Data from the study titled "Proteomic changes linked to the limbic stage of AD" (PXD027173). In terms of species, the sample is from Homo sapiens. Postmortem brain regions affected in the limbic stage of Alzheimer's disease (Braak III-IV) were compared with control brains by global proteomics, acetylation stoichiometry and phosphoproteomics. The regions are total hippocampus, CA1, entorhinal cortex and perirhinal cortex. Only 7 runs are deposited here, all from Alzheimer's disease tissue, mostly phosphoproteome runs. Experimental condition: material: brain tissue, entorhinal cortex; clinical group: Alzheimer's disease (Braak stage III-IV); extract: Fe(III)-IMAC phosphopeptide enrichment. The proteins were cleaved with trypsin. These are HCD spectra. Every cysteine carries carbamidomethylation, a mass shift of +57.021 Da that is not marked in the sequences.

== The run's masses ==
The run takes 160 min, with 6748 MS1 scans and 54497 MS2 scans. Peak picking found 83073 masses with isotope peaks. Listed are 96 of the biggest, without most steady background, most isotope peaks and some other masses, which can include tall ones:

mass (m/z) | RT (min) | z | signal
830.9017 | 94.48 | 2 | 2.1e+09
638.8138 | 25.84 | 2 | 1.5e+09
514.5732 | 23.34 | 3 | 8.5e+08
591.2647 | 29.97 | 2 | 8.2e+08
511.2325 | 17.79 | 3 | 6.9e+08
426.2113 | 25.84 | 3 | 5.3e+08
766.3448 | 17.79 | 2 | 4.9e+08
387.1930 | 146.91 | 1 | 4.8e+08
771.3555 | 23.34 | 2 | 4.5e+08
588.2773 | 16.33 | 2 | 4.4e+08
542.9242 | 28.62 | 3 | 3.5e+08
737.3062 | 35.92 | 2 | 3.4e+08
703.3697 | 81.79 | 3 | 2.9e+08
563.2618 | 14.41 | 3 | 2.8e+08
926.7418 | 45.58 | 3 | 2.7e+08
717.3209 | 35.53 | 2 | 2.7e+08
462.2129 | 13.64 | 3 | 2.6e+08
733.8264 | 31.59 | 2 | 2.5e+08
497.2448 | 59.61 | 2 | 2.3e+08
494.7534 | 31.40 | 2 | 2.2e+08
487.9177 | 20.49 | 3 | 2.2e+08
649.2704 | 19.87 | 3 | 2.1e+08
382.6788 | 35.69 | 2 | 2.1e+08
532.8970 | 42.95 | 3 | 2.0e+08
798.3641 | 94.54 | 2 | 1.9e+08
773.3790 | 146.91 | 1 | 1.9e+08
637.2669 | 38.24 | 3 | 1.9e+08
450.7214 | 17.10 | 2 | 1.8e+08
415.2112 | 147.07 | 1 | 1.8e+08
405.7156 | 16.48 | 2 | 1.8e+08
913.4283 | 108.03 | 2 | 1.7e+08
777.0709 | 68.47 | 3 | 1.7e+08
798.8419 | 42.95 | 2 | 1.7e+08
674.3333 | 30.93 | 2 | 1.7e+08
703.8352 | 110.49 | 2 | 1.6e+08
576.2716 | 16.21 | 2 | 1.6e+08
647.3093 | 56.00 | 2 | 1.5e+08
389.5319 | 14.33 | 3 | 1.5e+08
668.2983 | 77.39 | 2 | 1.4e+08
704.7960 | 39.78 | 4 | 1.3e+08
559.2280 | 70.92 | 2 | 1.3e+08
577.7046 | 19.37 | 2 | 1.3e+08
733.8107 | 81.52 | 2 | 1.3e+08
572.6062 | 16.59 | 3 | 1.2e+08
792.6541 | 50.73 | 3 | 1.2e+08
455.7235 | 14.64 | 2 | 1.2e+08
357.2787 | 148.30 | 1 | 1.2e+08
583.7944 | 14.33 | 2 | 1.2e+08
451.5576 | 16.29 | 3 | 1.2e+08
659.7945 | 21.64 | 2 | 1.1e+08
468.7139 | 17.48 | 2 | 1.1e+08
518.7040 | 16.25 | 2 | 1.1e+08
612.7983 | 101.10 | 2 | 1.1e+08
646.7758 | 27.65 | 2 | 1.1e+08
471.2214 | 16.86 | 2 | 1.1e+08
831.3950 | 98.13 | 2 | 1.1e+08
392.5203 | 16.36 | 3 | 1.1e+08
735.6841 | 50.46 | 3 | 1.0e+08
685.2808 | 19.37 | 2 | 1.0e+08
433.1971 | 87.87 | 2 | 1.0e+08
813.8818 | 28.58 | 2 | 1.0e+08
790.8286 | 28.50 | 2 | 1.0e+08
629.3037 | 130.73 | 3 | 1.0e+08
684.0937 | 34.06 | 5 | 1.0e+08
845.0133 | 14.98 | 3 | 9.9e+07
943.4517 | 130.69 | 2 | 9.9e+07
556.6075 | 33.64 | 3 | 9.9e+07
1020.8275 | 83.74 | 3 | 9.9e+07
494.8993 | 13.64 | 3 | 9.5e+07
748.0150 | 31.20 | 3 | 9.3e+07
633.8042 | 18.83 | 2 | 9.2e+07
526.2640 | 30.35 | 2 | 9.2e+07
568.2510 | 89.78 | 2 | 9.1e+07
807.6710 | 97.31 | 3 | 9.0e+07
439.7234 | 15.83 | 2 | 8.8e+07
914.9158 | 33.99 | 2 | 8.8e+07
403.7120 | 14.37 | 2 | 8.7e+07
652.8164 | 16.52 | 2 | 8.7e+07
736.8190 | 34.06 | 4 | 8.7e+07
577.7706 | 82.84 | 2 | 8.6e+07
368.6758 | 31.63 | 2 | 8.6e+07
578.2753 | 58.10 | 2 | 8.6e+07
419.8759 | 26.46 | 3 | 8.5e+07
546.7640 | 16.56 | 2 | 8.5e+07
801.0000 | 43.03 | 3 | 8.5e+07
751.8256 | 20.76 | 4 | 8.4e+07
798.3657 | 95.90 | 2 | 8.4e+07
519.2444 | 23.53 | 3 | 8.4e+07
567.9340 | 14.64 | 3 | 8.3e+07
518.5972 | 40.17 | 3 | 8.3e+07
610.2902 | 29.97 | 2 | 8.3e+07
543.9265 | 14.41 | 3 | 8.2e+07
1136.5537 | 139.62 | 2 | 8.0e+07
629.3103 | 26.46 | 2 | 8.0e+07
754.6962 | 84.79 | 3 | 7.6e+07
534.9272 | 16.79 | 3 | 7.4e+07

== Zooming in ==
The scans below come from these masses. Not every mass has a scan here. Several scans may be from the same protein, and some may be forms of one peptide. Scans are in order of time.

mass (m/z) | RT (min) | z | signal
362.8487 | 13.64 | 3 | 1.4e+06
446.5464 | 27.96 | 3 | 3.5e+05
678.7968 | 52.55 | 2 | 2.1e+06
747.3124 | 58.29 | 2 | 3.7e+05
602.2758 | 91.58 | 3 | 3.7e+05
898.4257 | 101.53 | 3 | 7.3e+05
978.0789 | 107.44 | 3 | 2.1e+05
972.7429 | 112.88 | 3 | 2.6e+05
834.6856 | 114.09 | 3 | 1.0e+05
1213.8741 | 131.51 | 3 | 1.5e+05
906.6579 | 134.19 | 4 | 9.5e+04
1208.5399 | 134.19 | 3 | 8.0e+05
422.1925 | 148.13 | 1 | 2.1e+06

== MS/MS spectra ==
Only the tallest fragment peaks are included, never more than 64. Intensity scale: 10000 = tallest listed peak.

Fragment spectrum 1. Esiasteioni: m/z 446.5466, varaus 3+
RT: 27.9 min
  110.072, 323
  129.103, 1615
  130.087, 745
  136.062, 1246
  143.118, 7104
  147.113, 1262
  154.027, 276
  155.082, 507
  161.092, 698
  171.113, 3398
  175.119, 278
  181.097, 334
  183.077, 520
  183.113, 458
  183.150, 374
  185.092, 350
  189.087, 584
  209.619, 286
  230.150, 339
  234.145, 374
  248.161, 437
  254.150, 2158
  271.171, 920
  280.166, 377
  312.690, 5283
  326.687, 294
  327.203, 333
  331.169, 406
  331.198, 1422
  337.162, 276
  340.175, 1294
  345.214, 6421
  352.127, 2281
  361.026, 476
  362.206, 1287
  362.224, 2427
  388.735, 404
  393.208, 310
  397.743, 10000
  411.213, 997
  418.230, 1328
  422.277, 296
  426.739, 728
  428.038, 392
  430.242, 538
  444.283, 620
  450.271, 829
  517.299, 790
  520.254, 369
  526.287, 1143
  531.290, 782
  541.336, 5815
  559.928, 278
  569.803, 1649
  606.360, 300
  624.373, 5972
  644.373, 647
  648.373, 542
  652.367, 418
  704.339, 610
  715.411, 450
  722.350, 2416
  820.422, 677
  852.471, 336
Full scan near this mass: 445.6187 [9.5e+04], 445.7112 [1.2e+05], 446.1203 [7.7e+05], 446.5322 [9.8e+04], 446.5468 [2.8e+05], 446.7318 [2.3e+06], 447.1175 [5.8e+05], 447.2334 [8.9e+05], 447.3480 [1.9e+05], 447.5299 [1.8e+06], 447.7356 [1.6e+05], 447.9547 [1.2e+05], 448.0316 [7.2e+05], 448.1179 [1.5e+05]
Peak identities: none
Sequence: no reliable match

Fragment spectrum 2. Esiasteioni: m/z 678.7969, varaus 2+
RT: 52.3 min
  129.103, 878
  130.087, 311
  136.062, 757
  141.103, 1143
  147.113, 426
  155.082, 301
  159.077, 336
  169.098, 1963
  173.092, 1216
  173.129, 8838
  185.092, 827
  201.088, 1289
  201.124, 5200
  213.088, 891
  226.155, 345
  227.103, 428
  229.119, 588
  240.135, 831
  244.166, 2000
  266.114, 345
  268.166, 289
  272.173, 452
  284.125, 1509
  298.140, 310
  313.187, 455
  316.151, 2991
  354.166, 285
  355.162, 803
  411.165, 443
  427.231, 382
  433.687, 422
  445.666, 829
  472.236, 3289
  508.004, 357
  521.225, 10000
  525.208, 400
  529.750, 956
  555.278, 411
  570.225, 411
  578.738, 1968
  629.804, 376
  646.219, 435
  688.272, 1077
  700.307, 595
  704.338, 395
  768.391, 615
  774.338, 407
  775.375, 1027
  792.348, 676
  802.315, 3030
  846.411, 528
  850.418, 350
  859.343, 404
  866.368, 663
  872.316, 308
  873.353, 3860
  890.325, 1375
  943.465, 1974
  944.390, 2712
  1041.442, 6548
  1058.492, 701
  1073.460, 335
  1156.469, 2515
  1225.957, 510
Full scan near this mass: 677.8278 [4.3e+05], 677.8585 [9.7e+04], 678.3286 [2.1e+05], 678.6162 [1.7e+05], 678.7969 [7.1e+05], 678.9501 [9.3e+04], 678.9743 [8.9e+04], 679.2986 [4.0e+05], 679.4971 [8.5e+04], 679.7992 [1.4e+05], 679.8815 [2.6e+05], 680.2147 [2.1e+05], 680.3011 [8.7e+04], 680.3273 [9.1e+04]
Peak identities: y9^2+ at 521.225, a2 at 173.129, y9 at 1041.442, b2 at 201.124, y7 at 873.353, y9-H3PO4^2+ at 472.236, y6 at 802.315, b3 at 316.151, y8 at 944.390, y10 at 1156.469, y2 at 244.166, y9-H3PO4 at 943.465, y10^2+ at 578.738, internal PA at 169.098, internal DPA at 284.125, internal PA-CO at 141.103, y5 at 688.272, y7-H3PO4 at 775.375, y10-H3PO4^2+ at 529.750, internal DP at 213.088, y1-H2O at 129.103, internal PAA at 240.135, internal DP-CO at 185.092, internal DPAA at 355.162, y10-H3PO4 at 1058.492, internal LD at 229.119, y8-H3PO4 at 846.411, y3-H3PO4 at 313.187, y3 at 411.165, y1 at 147.113, y10-NH3^2+ at 570.225, b6 at 555.278, y4 at 525.208, y6-H3PO4 at 704.338, y4-H3PO4 at 427.231, prec-H3PO4^2+ at 629.804, y2-H2O at 226.155, y1-NH3 at 130.087, b3-H2O at 298.140
Sequence: SLDPAANYNS[+79.9663]PK, 99%

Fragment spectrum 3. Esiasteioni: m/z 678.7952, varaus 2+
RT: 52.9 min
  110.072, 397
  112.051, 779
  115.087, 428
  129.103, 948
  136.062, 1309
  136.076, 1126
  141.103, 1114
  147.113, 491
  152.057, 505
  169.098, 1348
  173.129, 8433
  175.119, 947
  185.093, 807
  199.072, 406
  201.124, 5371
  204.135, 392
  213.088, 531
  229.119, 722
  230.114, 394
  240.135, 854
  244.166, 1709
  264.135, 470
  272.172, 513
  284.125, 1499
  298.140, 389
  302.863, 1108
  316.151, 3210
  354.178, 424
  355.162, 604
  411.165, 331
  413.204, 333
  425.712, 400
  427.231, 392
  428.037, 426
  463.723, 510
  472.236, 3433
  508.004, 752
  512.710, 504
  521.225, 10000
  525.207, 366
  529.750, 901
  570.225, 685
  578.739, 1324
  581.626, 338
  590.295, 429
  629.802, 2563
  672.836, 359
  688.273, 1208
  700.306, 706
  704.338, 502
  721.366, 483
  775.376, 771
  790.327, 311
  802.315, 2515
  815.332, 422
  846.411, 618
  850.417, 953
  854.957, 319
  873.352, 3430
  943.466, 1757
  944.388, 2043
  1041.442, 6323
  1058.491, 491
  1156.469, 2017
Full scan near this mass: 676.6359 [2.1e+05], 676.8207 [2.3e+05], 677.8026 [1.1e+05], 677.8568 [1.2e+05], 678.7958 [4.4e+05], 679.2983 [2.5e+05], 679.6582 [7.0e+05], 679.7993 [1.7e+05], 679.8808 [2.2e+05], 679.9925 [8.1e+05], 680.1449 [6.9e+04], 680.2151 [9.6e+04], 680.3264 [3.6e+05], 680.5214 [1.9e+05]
Same precursor as scan 2. Shared peaks include that scan's y5, y6, y7, y8, y9, y9^2+, y10 and y10^2+.
Peak identities: y9^2+ at 521.225, a2 at 173.129, y9 at 1041.442, b2 at 201.124, y9-H3PO4^2+ at 472.236, y7 at 873.352, b3 at 316.151, prec-H3PO4^2+ at 629.802, y6 at 802.315, y8 at 944.388, y10 at 1156.469, y9-H3PO4 at 943.466, y2 at 244.166, internal DPA at 284.125, internal PA at 169.098, y10^2+ at 578.739, y5 at 688.273, Imm-Y at 136.076, internal PA-CO at 141.103, y1-H2O at 129.103, y10-H3PO4^2+ at 529.750, internal PAA at 240.135, internal DP-CO at 185.093, y7-H3PO4 at 775.376, internal LD at 229.119, y10-NH3^2+ at 570.225, y8-H3PO4 at 846.411, internal DPAA at 355.162, internal DP at 213.088, y9-NH3^2+ at 512.710, y6-H3PO4 at 704.338, y10-H3PO4 at 1058.491, y1 at 147.113, y5-H3PO4 at 590.295, internal PAAN at 354.178, y4-H3PO4 at 427.231, b3-H2O at 298.140, y4 at 525.207, b4 at 413.204, y3 at 411.165
Sequence: SLDPAANYNS[+79.9663]PK, 99%

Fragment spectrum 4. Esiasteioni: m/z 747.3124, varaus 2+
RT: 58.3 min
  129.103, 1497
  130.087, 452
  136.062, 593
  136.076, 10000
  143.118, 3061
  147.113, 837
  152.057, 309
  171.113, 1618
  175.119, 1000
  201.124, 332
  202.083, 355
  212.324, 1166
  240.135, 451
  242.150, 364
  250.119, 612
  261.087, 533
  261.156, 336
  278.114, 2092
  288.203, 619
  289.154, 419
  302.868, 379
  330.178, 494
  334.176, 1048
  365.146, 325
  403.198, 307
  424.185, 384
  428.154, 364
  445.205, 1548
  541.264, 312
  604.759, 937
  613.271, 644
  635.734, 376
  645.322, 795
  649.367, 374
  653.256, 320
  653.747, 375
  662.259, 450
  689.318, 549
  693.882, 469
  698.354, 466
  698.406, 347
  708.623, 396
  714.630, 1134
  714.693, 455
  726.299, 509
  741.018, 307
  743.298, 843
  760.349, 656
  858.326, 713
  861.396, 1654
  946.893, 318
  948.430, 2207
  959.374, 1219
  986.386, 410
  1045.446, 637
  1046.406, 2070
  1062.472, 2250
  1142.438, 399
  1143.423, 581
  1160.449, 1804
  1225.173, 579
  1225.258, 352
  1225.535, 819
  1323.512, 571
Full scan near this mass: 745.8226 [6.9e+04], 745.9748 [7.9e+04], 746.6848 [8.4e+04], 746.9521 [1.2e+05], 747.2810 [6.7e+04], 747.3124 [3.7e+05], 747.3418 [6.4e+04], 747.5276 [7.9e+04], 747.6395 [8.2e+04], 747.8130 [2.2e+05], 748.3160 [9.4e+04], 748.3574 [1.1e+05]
Peak identities: Imm-Y at 136.076, a2 at 143.118, y10-H3PO4 at 1062.472, y9-H3PO4 at 948.430, internal YN at 278.114, y9 at 1046.406, y10 at 1160.449, y8-H3PO4 at 861.396, b2 at 171.113, y4-H3PO4 at 445.205, y1-H2O at 129.103, y8 at 959.374, b3 at 334.176, y6 at 743.298, y1 at 147.113, y11-H3PO4 at 1225.535, y6-H3PO4 at 645.322, y7 at 858.326, y7-H3PO4 at 760.349, y11-H3PO4^2+ at 613.271, internal YN-CO at 250.119, y10-NH3 at 1143.423, y11 at 1323.512, y3-H3PO4 at 330.178, y1-NH3 at 130.087, y11^2+ at 662.259, y10-H2O at 1142.438, y11-NH3^2+ at 653.747, y3 at 428.154, internal NS at 202.083, y2 at 261.156, internal SL at 201.124, internal YNS at 365.146, y11-H2O^2+ at 653.256
Sequence: GLYNSTDSLDS[+79.9663]NK, 99%

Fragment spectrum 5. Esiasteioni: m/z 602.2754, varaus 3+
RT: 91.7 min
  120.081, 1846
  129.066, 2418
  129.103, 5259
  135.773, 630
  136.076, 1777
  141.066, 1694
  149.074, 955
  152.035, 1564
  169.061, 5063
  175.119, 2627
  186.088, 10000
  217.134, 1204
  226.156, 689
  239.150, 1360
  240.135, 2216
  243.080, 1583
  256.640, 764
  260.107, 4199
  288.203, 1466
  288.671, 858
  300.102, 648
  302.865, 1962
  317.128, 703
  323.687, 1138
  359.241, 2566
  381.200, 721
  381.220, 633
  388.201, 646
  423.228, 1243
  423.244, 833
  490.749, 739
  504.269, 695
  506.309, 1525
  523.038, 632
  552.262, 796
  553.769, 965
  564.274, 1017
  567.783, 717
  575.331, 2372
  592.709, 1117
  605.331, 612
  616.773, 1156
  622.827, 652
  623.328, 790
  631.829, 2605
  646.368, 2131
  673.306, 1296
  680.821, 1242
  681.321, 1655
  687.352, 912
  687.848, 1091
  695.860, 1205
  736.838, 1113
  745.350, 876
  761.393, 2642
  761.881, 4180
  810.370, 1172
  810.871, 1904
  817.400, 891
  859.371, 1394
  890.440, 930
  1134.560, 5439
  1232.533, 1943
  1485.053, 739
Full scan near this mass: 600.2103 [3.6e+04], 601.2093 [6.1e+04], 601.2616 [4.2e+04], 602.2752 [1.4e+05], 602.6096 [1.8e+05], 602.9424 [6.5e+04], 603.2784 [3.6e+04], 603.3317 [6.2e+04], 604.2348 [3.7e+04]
Peak identities: b2 at 186.088, y10-H3PO4 at 1134.560, b2-NH3 at 169.061, internal QM at 260.107, y7-H3PO4 at 761.393, y1 at 175.119, y11-H3PO4^2+ at 631.829, y3 at 359.241, y5-H3PO4 at 575.331, y6-H3PO4 at 646.368, y10 at 1232.533, y13^2+ iso1 at 810.871, Imm-F at 120.081, y11^2+ iso1 at 681.321, y4 at 506.309, y2 at 288.203, y7 at 859.371, y5 at 673.306, y11^2+ at 680.821, y12-H3PO4^2+ at 695.860, y13^2+ at 810.370, y10^2+ at 616.773, y6-H3PO4^2+ at 323.687, y8-H3PO4 at 890.440, b7 at 817.400, y7-H3PO4^2+ at 381.200, y10-H3PO4^2+ at 567.783, b3 at 317.128, internal KP at 226.156, b3-NH3 at 300.102, internal MQK at 388.201
Sequence: GQMQKPFEDAS[+79.9663]FALR, 99%

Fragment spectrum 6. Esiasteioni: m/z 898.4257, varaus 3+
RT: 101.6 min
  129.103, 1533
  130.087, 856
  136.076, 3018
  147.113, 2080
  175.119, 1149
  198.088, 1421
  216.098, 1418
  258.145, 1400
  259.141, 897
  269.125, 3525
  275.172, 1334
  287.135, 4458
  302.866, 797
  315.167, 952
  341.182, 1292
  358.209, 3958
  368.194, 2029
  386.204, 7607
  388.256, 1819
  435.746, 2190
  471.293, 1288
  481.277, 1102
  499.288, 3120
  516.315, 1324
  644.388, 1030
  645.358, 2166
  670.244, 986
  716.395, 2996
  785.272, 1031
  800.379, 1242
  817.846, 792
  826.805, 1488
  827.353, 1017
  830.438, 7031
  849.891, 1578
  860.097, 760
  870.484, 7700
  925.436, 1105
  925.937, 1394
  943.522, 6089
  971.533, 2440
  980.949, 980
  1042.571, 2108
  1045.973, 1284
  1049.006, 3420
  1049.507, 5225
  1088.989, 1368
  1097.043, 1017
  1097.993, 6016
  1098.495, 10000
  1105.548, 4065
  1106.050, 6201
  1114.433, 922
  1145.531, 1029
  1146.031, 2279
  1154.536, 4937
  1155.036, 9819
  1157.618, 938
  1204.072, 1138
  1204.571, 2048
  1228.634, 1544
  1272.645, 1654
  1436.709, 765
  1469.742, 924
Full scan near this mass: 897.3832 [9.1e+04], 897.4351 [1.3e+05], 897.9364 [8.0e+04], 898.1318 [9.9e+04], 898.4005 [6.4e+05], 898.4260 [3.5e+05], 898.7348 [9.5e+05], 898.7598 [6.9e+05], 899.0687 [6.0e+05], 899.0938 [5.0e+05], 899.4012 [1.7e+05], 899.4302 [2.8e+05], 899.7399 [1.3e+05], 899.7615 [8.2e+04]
Peak identities: y20^2+ iso1 at 1098.495, y21^2+ iso1 at 1155.036, y7 at 870.484, b5 at 386.204, y21-H3PO4^2+ iso1 at 1106.050, y20^2+ at 1097.993, y20-H3PO4^2+ iso1 at 1049.507, y21^2+ at 1154.536, b4 at 287.135, y21-H3PO4^2+ at 1105.548, a5 at 358.209, b4-H2O at 269.125, y20-H3PO4^2+ at 1049.006, b6 at 499.288, y8 at 971.533, y21-NH3^2+ at 1146.031, y7^2+ at 435.746, y9 at 1042.571, y22^2+ iso1 at 1204.571, b5-H2O at 368.194, y11 at 1228.634, b3-H2O at 198.088, b3 at 216.098, internal SAV at 258.145, y17^2+ iso1 at 925.937, y20-H2O^2+ at 1088.989, a6 at 471.293, y19-NH3^2+ at 1045.973, y1 at 175.119, y22^2+ at 1204.072, y17^2+ at 925.436, b6-H2O at 481.277, y5 at 644.388, y21-H2O^2+ at 1145.531, y18-H2O^2+ at 980.949, internal GSAV at 315.167, y14 at 1469.742, a4 at 259.141, b17-NH3^2+ at 817.846
Sequence: AGSAVISEEGRS[+79.9663]PGSGEATPEAWVIR, 85%

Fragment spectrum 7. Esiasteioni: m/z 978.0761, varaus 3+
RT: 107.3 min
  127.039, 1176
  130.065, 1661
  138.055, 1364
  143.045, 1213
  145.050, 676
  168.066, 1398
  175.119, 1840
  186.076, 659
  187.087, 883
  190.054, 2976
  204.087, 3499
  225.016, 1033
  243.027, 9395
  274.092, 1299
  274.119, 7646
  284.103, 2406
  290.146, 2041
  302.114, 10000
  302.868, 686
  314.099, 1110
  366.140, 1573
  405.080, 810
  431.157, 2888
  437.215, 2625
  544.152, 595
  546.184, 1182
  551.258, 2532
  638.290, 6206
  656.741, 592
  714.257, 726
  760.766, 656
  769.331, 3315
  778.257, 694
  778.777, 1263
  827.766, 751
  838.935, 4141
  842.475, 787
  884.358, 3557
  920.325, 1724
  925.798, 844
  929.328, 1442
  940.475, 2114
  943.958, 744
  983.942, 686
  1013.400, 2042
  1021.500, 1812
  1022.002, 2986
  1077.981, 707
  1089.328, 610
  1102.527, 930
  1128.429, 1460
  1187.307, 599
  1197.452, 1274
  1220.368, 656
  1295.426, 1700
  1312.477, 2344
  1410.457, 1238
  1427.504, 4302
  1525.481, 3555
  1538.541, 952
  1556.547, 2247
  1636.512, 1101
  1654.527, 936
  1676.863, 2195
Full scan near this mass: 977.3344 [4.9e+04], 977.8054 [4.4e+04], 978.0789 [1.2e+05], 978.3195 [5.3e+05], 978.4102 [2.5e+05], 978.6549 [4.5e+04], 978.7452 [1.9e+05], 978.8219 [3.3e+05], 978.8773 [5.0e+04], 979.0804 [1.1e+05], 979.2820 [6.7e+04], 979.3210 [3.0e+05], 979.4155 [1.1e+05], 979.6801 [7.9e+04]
Peak identities: b1 at 190.054, y8 at 842.475, y18^2+ at 943.958, b6-CH4SO at 714.257, y20^2+ at 1077.981, b6 at 778.257
Sequence: [+42.0106]-M[+15.9949]EDSQETS[+79.9663]PSSNNSSEELSSALHLSK, 20%; else [+42.0106]-M[+15.9949]EDSQETSPSSNNSS[+79.9663]EELSSALHLSK, 15%; else [+42.0106]-M[+15.9949]EDSQETSPSSNNS[+79.9663]SEELSSALHLSK, 10%

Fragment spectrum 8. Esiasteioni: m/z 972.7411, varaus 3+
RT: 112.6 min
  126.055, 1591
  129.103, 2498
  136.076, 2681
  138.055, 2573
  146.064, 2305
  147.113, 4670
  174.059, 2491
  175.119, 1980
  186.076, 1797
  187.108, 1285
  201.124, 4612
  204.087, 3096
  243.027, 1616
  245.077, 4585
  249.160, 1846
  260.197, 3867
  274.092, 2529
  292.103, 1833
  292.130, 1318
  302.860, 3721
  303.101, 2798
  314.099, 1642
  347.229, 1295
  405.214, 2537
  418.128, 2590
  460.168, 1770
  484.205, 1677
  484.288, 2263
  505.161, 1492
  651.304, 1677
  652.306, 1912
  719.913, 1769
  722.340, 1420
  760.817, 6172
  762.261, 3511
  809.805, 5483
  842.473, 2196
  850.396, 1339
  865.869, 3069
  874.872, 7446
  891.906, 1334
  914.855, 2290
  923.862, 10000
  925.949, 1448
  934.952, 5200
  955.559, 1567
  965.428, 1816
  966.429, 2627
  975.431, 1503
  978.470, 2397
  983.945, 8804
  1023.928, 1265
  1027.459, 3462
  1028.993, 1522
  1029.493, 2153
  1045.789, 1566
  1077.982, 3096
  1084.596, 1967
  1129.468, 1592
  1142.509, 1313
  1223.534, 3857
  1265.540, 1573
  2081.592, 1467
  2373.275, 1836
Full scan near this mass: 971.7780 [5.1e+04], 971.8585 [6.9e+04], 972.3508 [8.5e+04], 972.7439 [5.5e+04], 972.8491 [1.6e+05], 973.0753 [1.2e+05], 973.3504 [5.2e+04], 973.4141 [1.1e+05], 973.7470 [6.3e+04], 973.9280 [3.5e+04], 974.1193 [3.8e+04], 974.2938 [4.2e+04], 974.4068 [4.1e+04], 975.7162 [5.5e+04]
Peak identities: y18^2+ at 983.945, y18-H3PO4^2+ at 934.952, y1 at 147.113, b6 at 762.261, y19^2+ at 1027.459, y20^2+ at 1077.982, b2 at 303.101, b3 at 418.128, y1-H2O at 129.103, b1 at 174.059, y19-H3PO4^2+ at 978.470, a1 at 146.064, y4 at 484.288, y8 at 842.473, y20-H3PO4^2+ iso1 at 1029.493, y10 at 1084.596, internal EDSQ at 460.168, y9 at 955.559, y20-H3PO4^2+ at 1028.993, y18-NH3^2+ at 975.431, b4 at 505.161, y16^2+ at 891.906, y21^2+ at 1142.509, y3 at 347.229
Sequence: [+42.0106]-MEDSQETSPSSNNSS[+79.9663]EELSSALHLSK, 40%; else [+42.0106]-MEDSQETSPSSNNS[+79.9663]SEELSSALHLSK, 35%; else [+42.0106]-MEDSQETSPSS[+79.9663]NNSSEELSSALHLSK, 20%

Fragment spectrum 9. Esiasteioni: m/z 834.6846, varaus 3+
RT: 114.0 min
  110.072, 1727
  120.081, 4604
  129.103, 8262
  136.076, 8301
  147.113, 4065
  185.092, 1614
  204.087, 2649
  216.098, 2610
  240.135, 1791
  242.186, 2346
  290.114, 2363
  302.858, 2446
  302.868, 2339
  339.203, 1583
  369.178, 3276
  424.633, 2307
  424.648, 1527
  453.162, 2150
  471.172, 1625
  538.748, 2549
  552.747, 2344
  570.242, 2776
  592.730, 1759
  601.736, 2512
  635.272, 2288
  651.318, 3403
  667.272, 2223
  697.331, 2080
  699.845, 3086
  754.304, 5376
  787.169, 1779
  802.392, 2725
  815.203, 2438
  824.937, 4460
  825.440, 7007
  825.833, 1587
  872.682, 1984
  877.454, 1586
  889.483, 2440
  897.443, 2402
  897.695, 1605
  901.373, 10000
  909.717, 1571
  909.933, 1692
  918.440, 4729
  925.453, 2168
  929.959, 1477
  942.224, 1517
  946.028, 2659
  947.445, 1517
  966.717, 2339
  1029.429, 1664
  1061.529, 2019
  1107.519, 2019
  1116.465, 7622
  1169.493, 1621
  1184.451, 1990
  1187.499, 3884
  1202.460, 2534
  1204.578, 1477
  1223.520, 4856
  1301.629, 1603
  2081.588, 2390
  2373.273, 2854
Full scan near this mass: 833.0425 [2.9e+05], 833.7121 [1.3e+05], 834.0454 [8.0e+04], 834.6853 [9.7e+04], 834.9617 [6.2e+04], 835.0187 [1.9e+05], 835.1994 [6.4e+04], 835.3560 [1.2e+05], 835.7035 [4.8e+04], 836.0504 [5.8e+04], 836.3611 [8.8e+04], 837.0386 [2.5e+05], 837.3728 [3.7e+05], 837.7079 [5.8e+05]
Peak identities: y8 at 901.373, y1-H2O at 129.103, y10 at 1116.465, y7 at 754.304, Imm-F at 120.081, y1 at 147.113, y11 at 1187.499, b10 at 1202.460, b10^2+ at 601.736, b2 at 242.186, b10-H3PO4^2+ at 552.747, y6 at 667.272, b10-H2O at 1184.451, b10-H2O^2+ at 592.730, y9 at 1029.429, y11-H2O at 1169.493
Sequence: IKS[+79.9663]GEEDFESLASQFSDCSSAK, 90%

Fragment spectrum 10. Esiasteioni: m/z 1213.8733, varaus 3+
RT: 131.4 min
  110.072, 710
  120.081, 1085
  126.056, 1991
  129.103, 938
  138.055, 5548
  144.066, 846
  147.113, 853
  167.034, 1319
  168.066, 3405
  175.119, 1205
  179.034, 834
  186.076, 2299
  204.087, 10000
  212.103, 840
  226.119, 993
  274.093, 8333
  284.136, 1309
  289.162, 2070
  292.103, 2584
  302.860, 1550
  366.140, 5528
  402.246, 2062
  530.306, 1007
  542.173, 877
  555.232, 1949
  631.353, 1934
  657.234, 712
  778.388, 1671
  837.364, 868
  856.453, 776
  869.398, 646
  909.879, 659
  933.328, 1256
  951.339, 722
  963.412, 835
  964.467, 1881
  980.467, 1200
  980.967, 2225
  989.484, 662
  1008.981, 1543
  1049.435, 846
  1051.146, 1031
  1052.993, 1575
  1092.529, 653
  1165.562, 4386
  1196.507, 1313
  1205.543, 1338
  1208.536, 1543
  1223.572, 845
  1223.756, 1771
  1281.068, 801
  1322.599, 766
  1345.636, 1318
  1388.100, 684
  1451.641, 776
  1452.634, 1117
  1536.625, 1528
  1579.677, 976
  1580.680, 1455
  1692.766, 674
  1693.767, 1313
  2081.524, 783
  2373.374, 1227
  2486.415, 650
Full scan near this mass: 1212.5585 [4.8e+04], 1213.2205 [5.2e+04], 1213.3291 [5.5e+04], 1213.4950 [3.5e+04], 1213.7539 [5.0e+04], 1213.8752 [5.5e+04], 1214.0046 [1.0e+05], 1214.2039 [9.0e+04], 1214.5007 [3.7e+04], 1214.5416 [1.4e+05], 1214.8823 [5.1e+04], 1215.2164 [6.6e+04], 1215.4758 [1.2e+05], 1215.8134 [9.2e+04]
Peak identities: y16^2+ iso1 at 980.967, y2 at 289.162, y3 at 402.246, b5-H3PO4 at 555.232, y5 at 631.353, y7 at 964.467, y6 at 778.388, y17^2+ at 1008.981, b13 at 1536.625, y12 iso1 at 1580.680, y13 iso1 at 1693.767, b8-H2O at 933.328, y1 at 175.119, y16^2+ at 980.467, Imm-F at 120.081, y4 at 530.306, y12 at 1579.677, y21-H2O^2+ at 1223.572, internal GPG at 212.103, b8 at 951.339, Imm-H at 110.072, y13 at 1692.766, y8 at 1092.529
Sequence: HNSFS[+79.9663]PNSPQFNVSGPGLLEEDNQWM[+15.9949]TQINR, 70%; else HNS[+79.9663]FSPNSPQFNVSGPGLLEEDNQWM[+15.9949]TQINR, 15%; else HNSFSPNS[+79.9663]PQFNVSGPGLLEEDNQWM[+15.9949]TQINR, 10%

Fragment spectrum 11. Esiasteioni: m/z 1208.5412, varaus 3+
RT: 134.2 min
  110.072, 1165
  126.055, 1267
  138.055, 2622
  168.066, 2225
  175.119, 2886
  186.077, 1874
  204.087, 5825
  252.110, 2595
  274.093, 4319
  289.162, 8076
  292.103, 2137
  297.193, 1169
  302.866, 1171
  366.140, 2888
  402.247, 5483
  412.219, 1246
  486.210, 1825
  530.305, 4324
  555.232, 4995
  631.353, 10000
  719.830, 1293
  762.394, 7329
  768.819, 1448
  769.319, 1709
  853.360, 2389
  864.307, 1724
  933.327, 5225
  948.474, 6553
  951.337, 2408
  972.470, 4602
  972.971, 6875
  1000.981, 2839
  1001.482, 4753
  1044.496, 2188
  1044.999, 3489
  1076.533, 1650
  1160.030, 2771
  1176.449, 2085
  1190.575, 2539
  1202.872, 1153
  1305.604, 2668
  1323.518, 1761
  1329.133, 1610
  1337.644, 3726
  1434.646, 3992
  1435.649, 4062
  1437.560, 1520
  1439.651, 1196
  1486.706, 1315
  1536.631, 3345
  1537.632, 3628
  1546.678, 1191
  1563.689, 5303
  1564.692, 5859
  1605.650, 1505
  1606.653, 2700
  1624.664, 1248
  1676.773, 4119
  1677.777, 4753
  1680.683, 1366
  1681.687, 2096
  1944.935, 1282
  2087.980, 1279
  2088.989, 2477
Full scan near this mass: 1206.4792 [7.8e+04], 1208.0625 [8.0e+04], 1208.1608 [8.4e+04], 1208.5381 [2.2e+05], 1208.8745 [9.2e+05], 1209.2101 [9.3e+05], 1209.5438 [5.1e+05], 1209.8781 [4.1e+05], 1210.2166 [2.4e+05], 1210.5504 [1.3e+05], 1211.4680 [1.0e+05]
Peak identities: y5 at 631.353, y2 at 289.162, y6 at 762.394, y16^2+ iso1 at 972.971, y7 at 948.474, y12 iso1 at 1564.692, y3 at 402.247, y12 at 1563.689, b8-H2O at 933.327, b5-H3PO4 at 555.232, y17^2+ iso1 at 1001.482, y13 iso1 at 1677.777, y16^2+ at 972.470, y4 at 530.305, y13 at 1676.773, y11 iso1 at 1435.649, y11 at 1434.646, b13 iso1 at 1537.632, y18^2+ iso1 at 1044.999, b13 at 1536.631, y1 at 175.119, y17^2+ at 1000.981, b14-H2O iso1 at 1606.653, y10 at 1305.604, b2 at 252.110, y9 at 1190.575, y18 iso1 at 2088.989, b8 at 951.337, b8-H3PO4 at 853.360, y18^2+ at 1044.496, b15 iso1 at 1681.687, b10 at 1176.449, b4 at 486.210, b11 at 1323.518, b7 at 864.307, b13^2+ iso1 at 769.319, y8 at 1076.533, b12 at 1437.560, b14-H2O at 1605.650, b13^2+ at 768.819, b15 at 1680.683, b13-H3PO4^2+ at 719.830, y18 at 2087.980, Imm-H at 110.072, prec-NH3^3+ at 1202.872
Sequence: HNSFS[+79.9663]PNSPQFNVSGPGLLEEDNQWMTQINR, 95%

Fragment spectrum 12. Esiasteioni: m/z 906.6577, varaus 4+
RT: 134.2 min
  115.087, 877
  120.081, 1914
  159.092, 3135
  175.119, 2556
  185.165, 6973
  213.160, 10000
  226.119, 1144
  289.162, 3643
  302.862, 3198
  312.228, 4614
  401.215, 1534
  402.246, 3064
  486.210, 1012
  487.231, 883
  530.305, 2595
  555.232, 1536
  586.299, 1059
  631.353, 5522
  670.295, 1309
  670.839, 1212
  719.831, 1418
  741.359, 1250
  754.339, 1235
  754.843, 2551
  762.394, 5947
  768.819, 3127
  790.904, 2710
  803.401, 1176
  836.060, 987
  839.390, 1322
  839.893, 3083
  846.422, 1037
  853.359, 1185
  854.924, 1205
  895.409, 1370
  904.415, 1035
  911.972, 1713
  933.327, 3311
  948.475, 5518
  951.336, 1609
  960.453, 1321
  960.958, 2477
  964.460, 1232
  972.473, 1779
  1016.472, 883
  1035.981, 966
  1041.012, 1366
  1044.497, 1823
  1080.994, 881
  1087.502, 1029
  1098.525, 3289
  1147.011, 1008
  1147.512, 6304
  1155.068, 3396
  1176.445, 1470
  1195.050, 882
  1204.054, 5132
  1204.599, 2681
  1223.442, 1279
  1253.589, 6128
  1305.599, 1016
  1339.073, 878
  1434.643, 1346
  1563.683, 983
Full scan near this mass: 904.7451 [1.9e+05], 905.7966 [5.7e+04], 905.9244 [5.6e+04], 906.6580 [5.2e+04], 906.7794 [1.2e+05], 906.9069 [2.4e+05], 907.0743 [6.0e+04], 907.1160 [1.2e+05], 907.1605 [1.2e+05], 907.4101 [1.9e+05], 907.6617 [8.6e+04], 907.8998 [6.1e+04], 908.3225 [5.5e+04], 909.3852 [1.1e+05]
Same neutral mass as scan 11, in a different charge state and at about the same time. Shared peaks include scan 11's y5, y6, y7, y10, y11, y12, y16^2+ and y18^2+.
Peak identities: y6 at 762.394, y5 at 631.353, y7 at 948.475, y2 at 289.162, b8-H2O at 933.327, Imm-W at 159.092, b13^2+ at 768.819, y3 at 402.246, y4 at 530.305, y1 at 175.119, Imm-F at 120.081, y18^2+ at 1044.497, y16^2+ at 972.473, b8 at 951.336, b5-H3PO4 at 555.232, b10 at 1176.445, b13-H3PO4^2+ at 719.831, y11 at 1434.643, b12-H3PO4^2+ at 670.295, b8-H3PO4 at 853.359, internal PQFNV at 586.299, y10 at 1305.599, b4 at 486.210, y12 at 1563.683, y18-NH3^2+ at 1035.981, internal PQFN at 487.231
Sequence: HNSFS[+79.9663]PNSPQFNVSGPGLLEEDNQWMTQINR, 95%

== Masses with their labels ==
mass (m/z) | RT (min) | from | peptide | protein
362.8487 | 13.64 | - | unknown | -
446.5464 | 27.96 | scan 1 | unknown | -
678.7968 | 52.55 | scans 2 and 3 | SLDPAANYNS[+79.9663]PK | DLGAP2
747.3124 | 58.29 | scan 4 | GLYNSTDSLDS[+79.9663]NK | DLGAP2
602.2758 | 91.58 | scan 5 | GQMQKPFEDAS[+79.9663]FALR | PIN1
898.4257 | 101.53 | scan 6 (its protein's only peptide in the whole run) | AGSAVISEEGRS[+79.9663]PGSGEATPEAWVIR | DGKQ (rests on one peptide)
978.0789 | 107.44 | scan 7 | [+42.0106]-M[+15.9949]EDSQETS[+79.9663]PSSNNSSEELSSALHLSK (only a guess) | NECAB1, if the peptide is right
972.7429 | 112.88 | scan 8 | [+42.0106]-MEDSQETSPSSNNSS[+79.9663]EELSSALHLSK (site uncertain) | NECAB1
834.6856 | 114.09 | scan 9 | IKS[+79.9663]GEEDFESLASQFSDCSSAK | PIN1
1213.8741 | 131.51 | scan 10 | HNSFS[+79.9663]PNSPQFNVSGPGLLEEDNQWM[+15.9949]TQINR (site uncertain) | NECAB1
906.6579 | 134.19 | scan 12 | HNSFS[+79.9663]PNSPQFNVSGPGLLEEDNQWMTQINR | NECAB1
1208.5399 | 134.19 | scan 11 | HNSFS[+79.9663]PNSPQFNVSGPGLLEEDNQWMTQINR | NECAB1
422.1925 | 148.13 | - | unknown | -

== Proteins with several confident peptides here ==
- Scans 2, 3 and 4: 2 peptides of Disks large-associated protein 2 (DLGAP2, Q9P1A6). These scans cover residues 495-506 and 658-670 of its 1054 residues.
- Scans 5 and 9: 2 peptides of Peptidyl-prolyl cis-trans isomerase NIMA-interacting 1 (PIN1, Q13526). These scans cover residues 96-117 and 128-142 of its 163 residues.
- Scans 8, 10, 11 and 12: 2 peptides of N-terminal EF-hand calcium-binding protein 1 (NECAB1, Q8N987). These scans cover residues 1-26 and 190-220 of its 351 residues. Scan 7 may belong here too.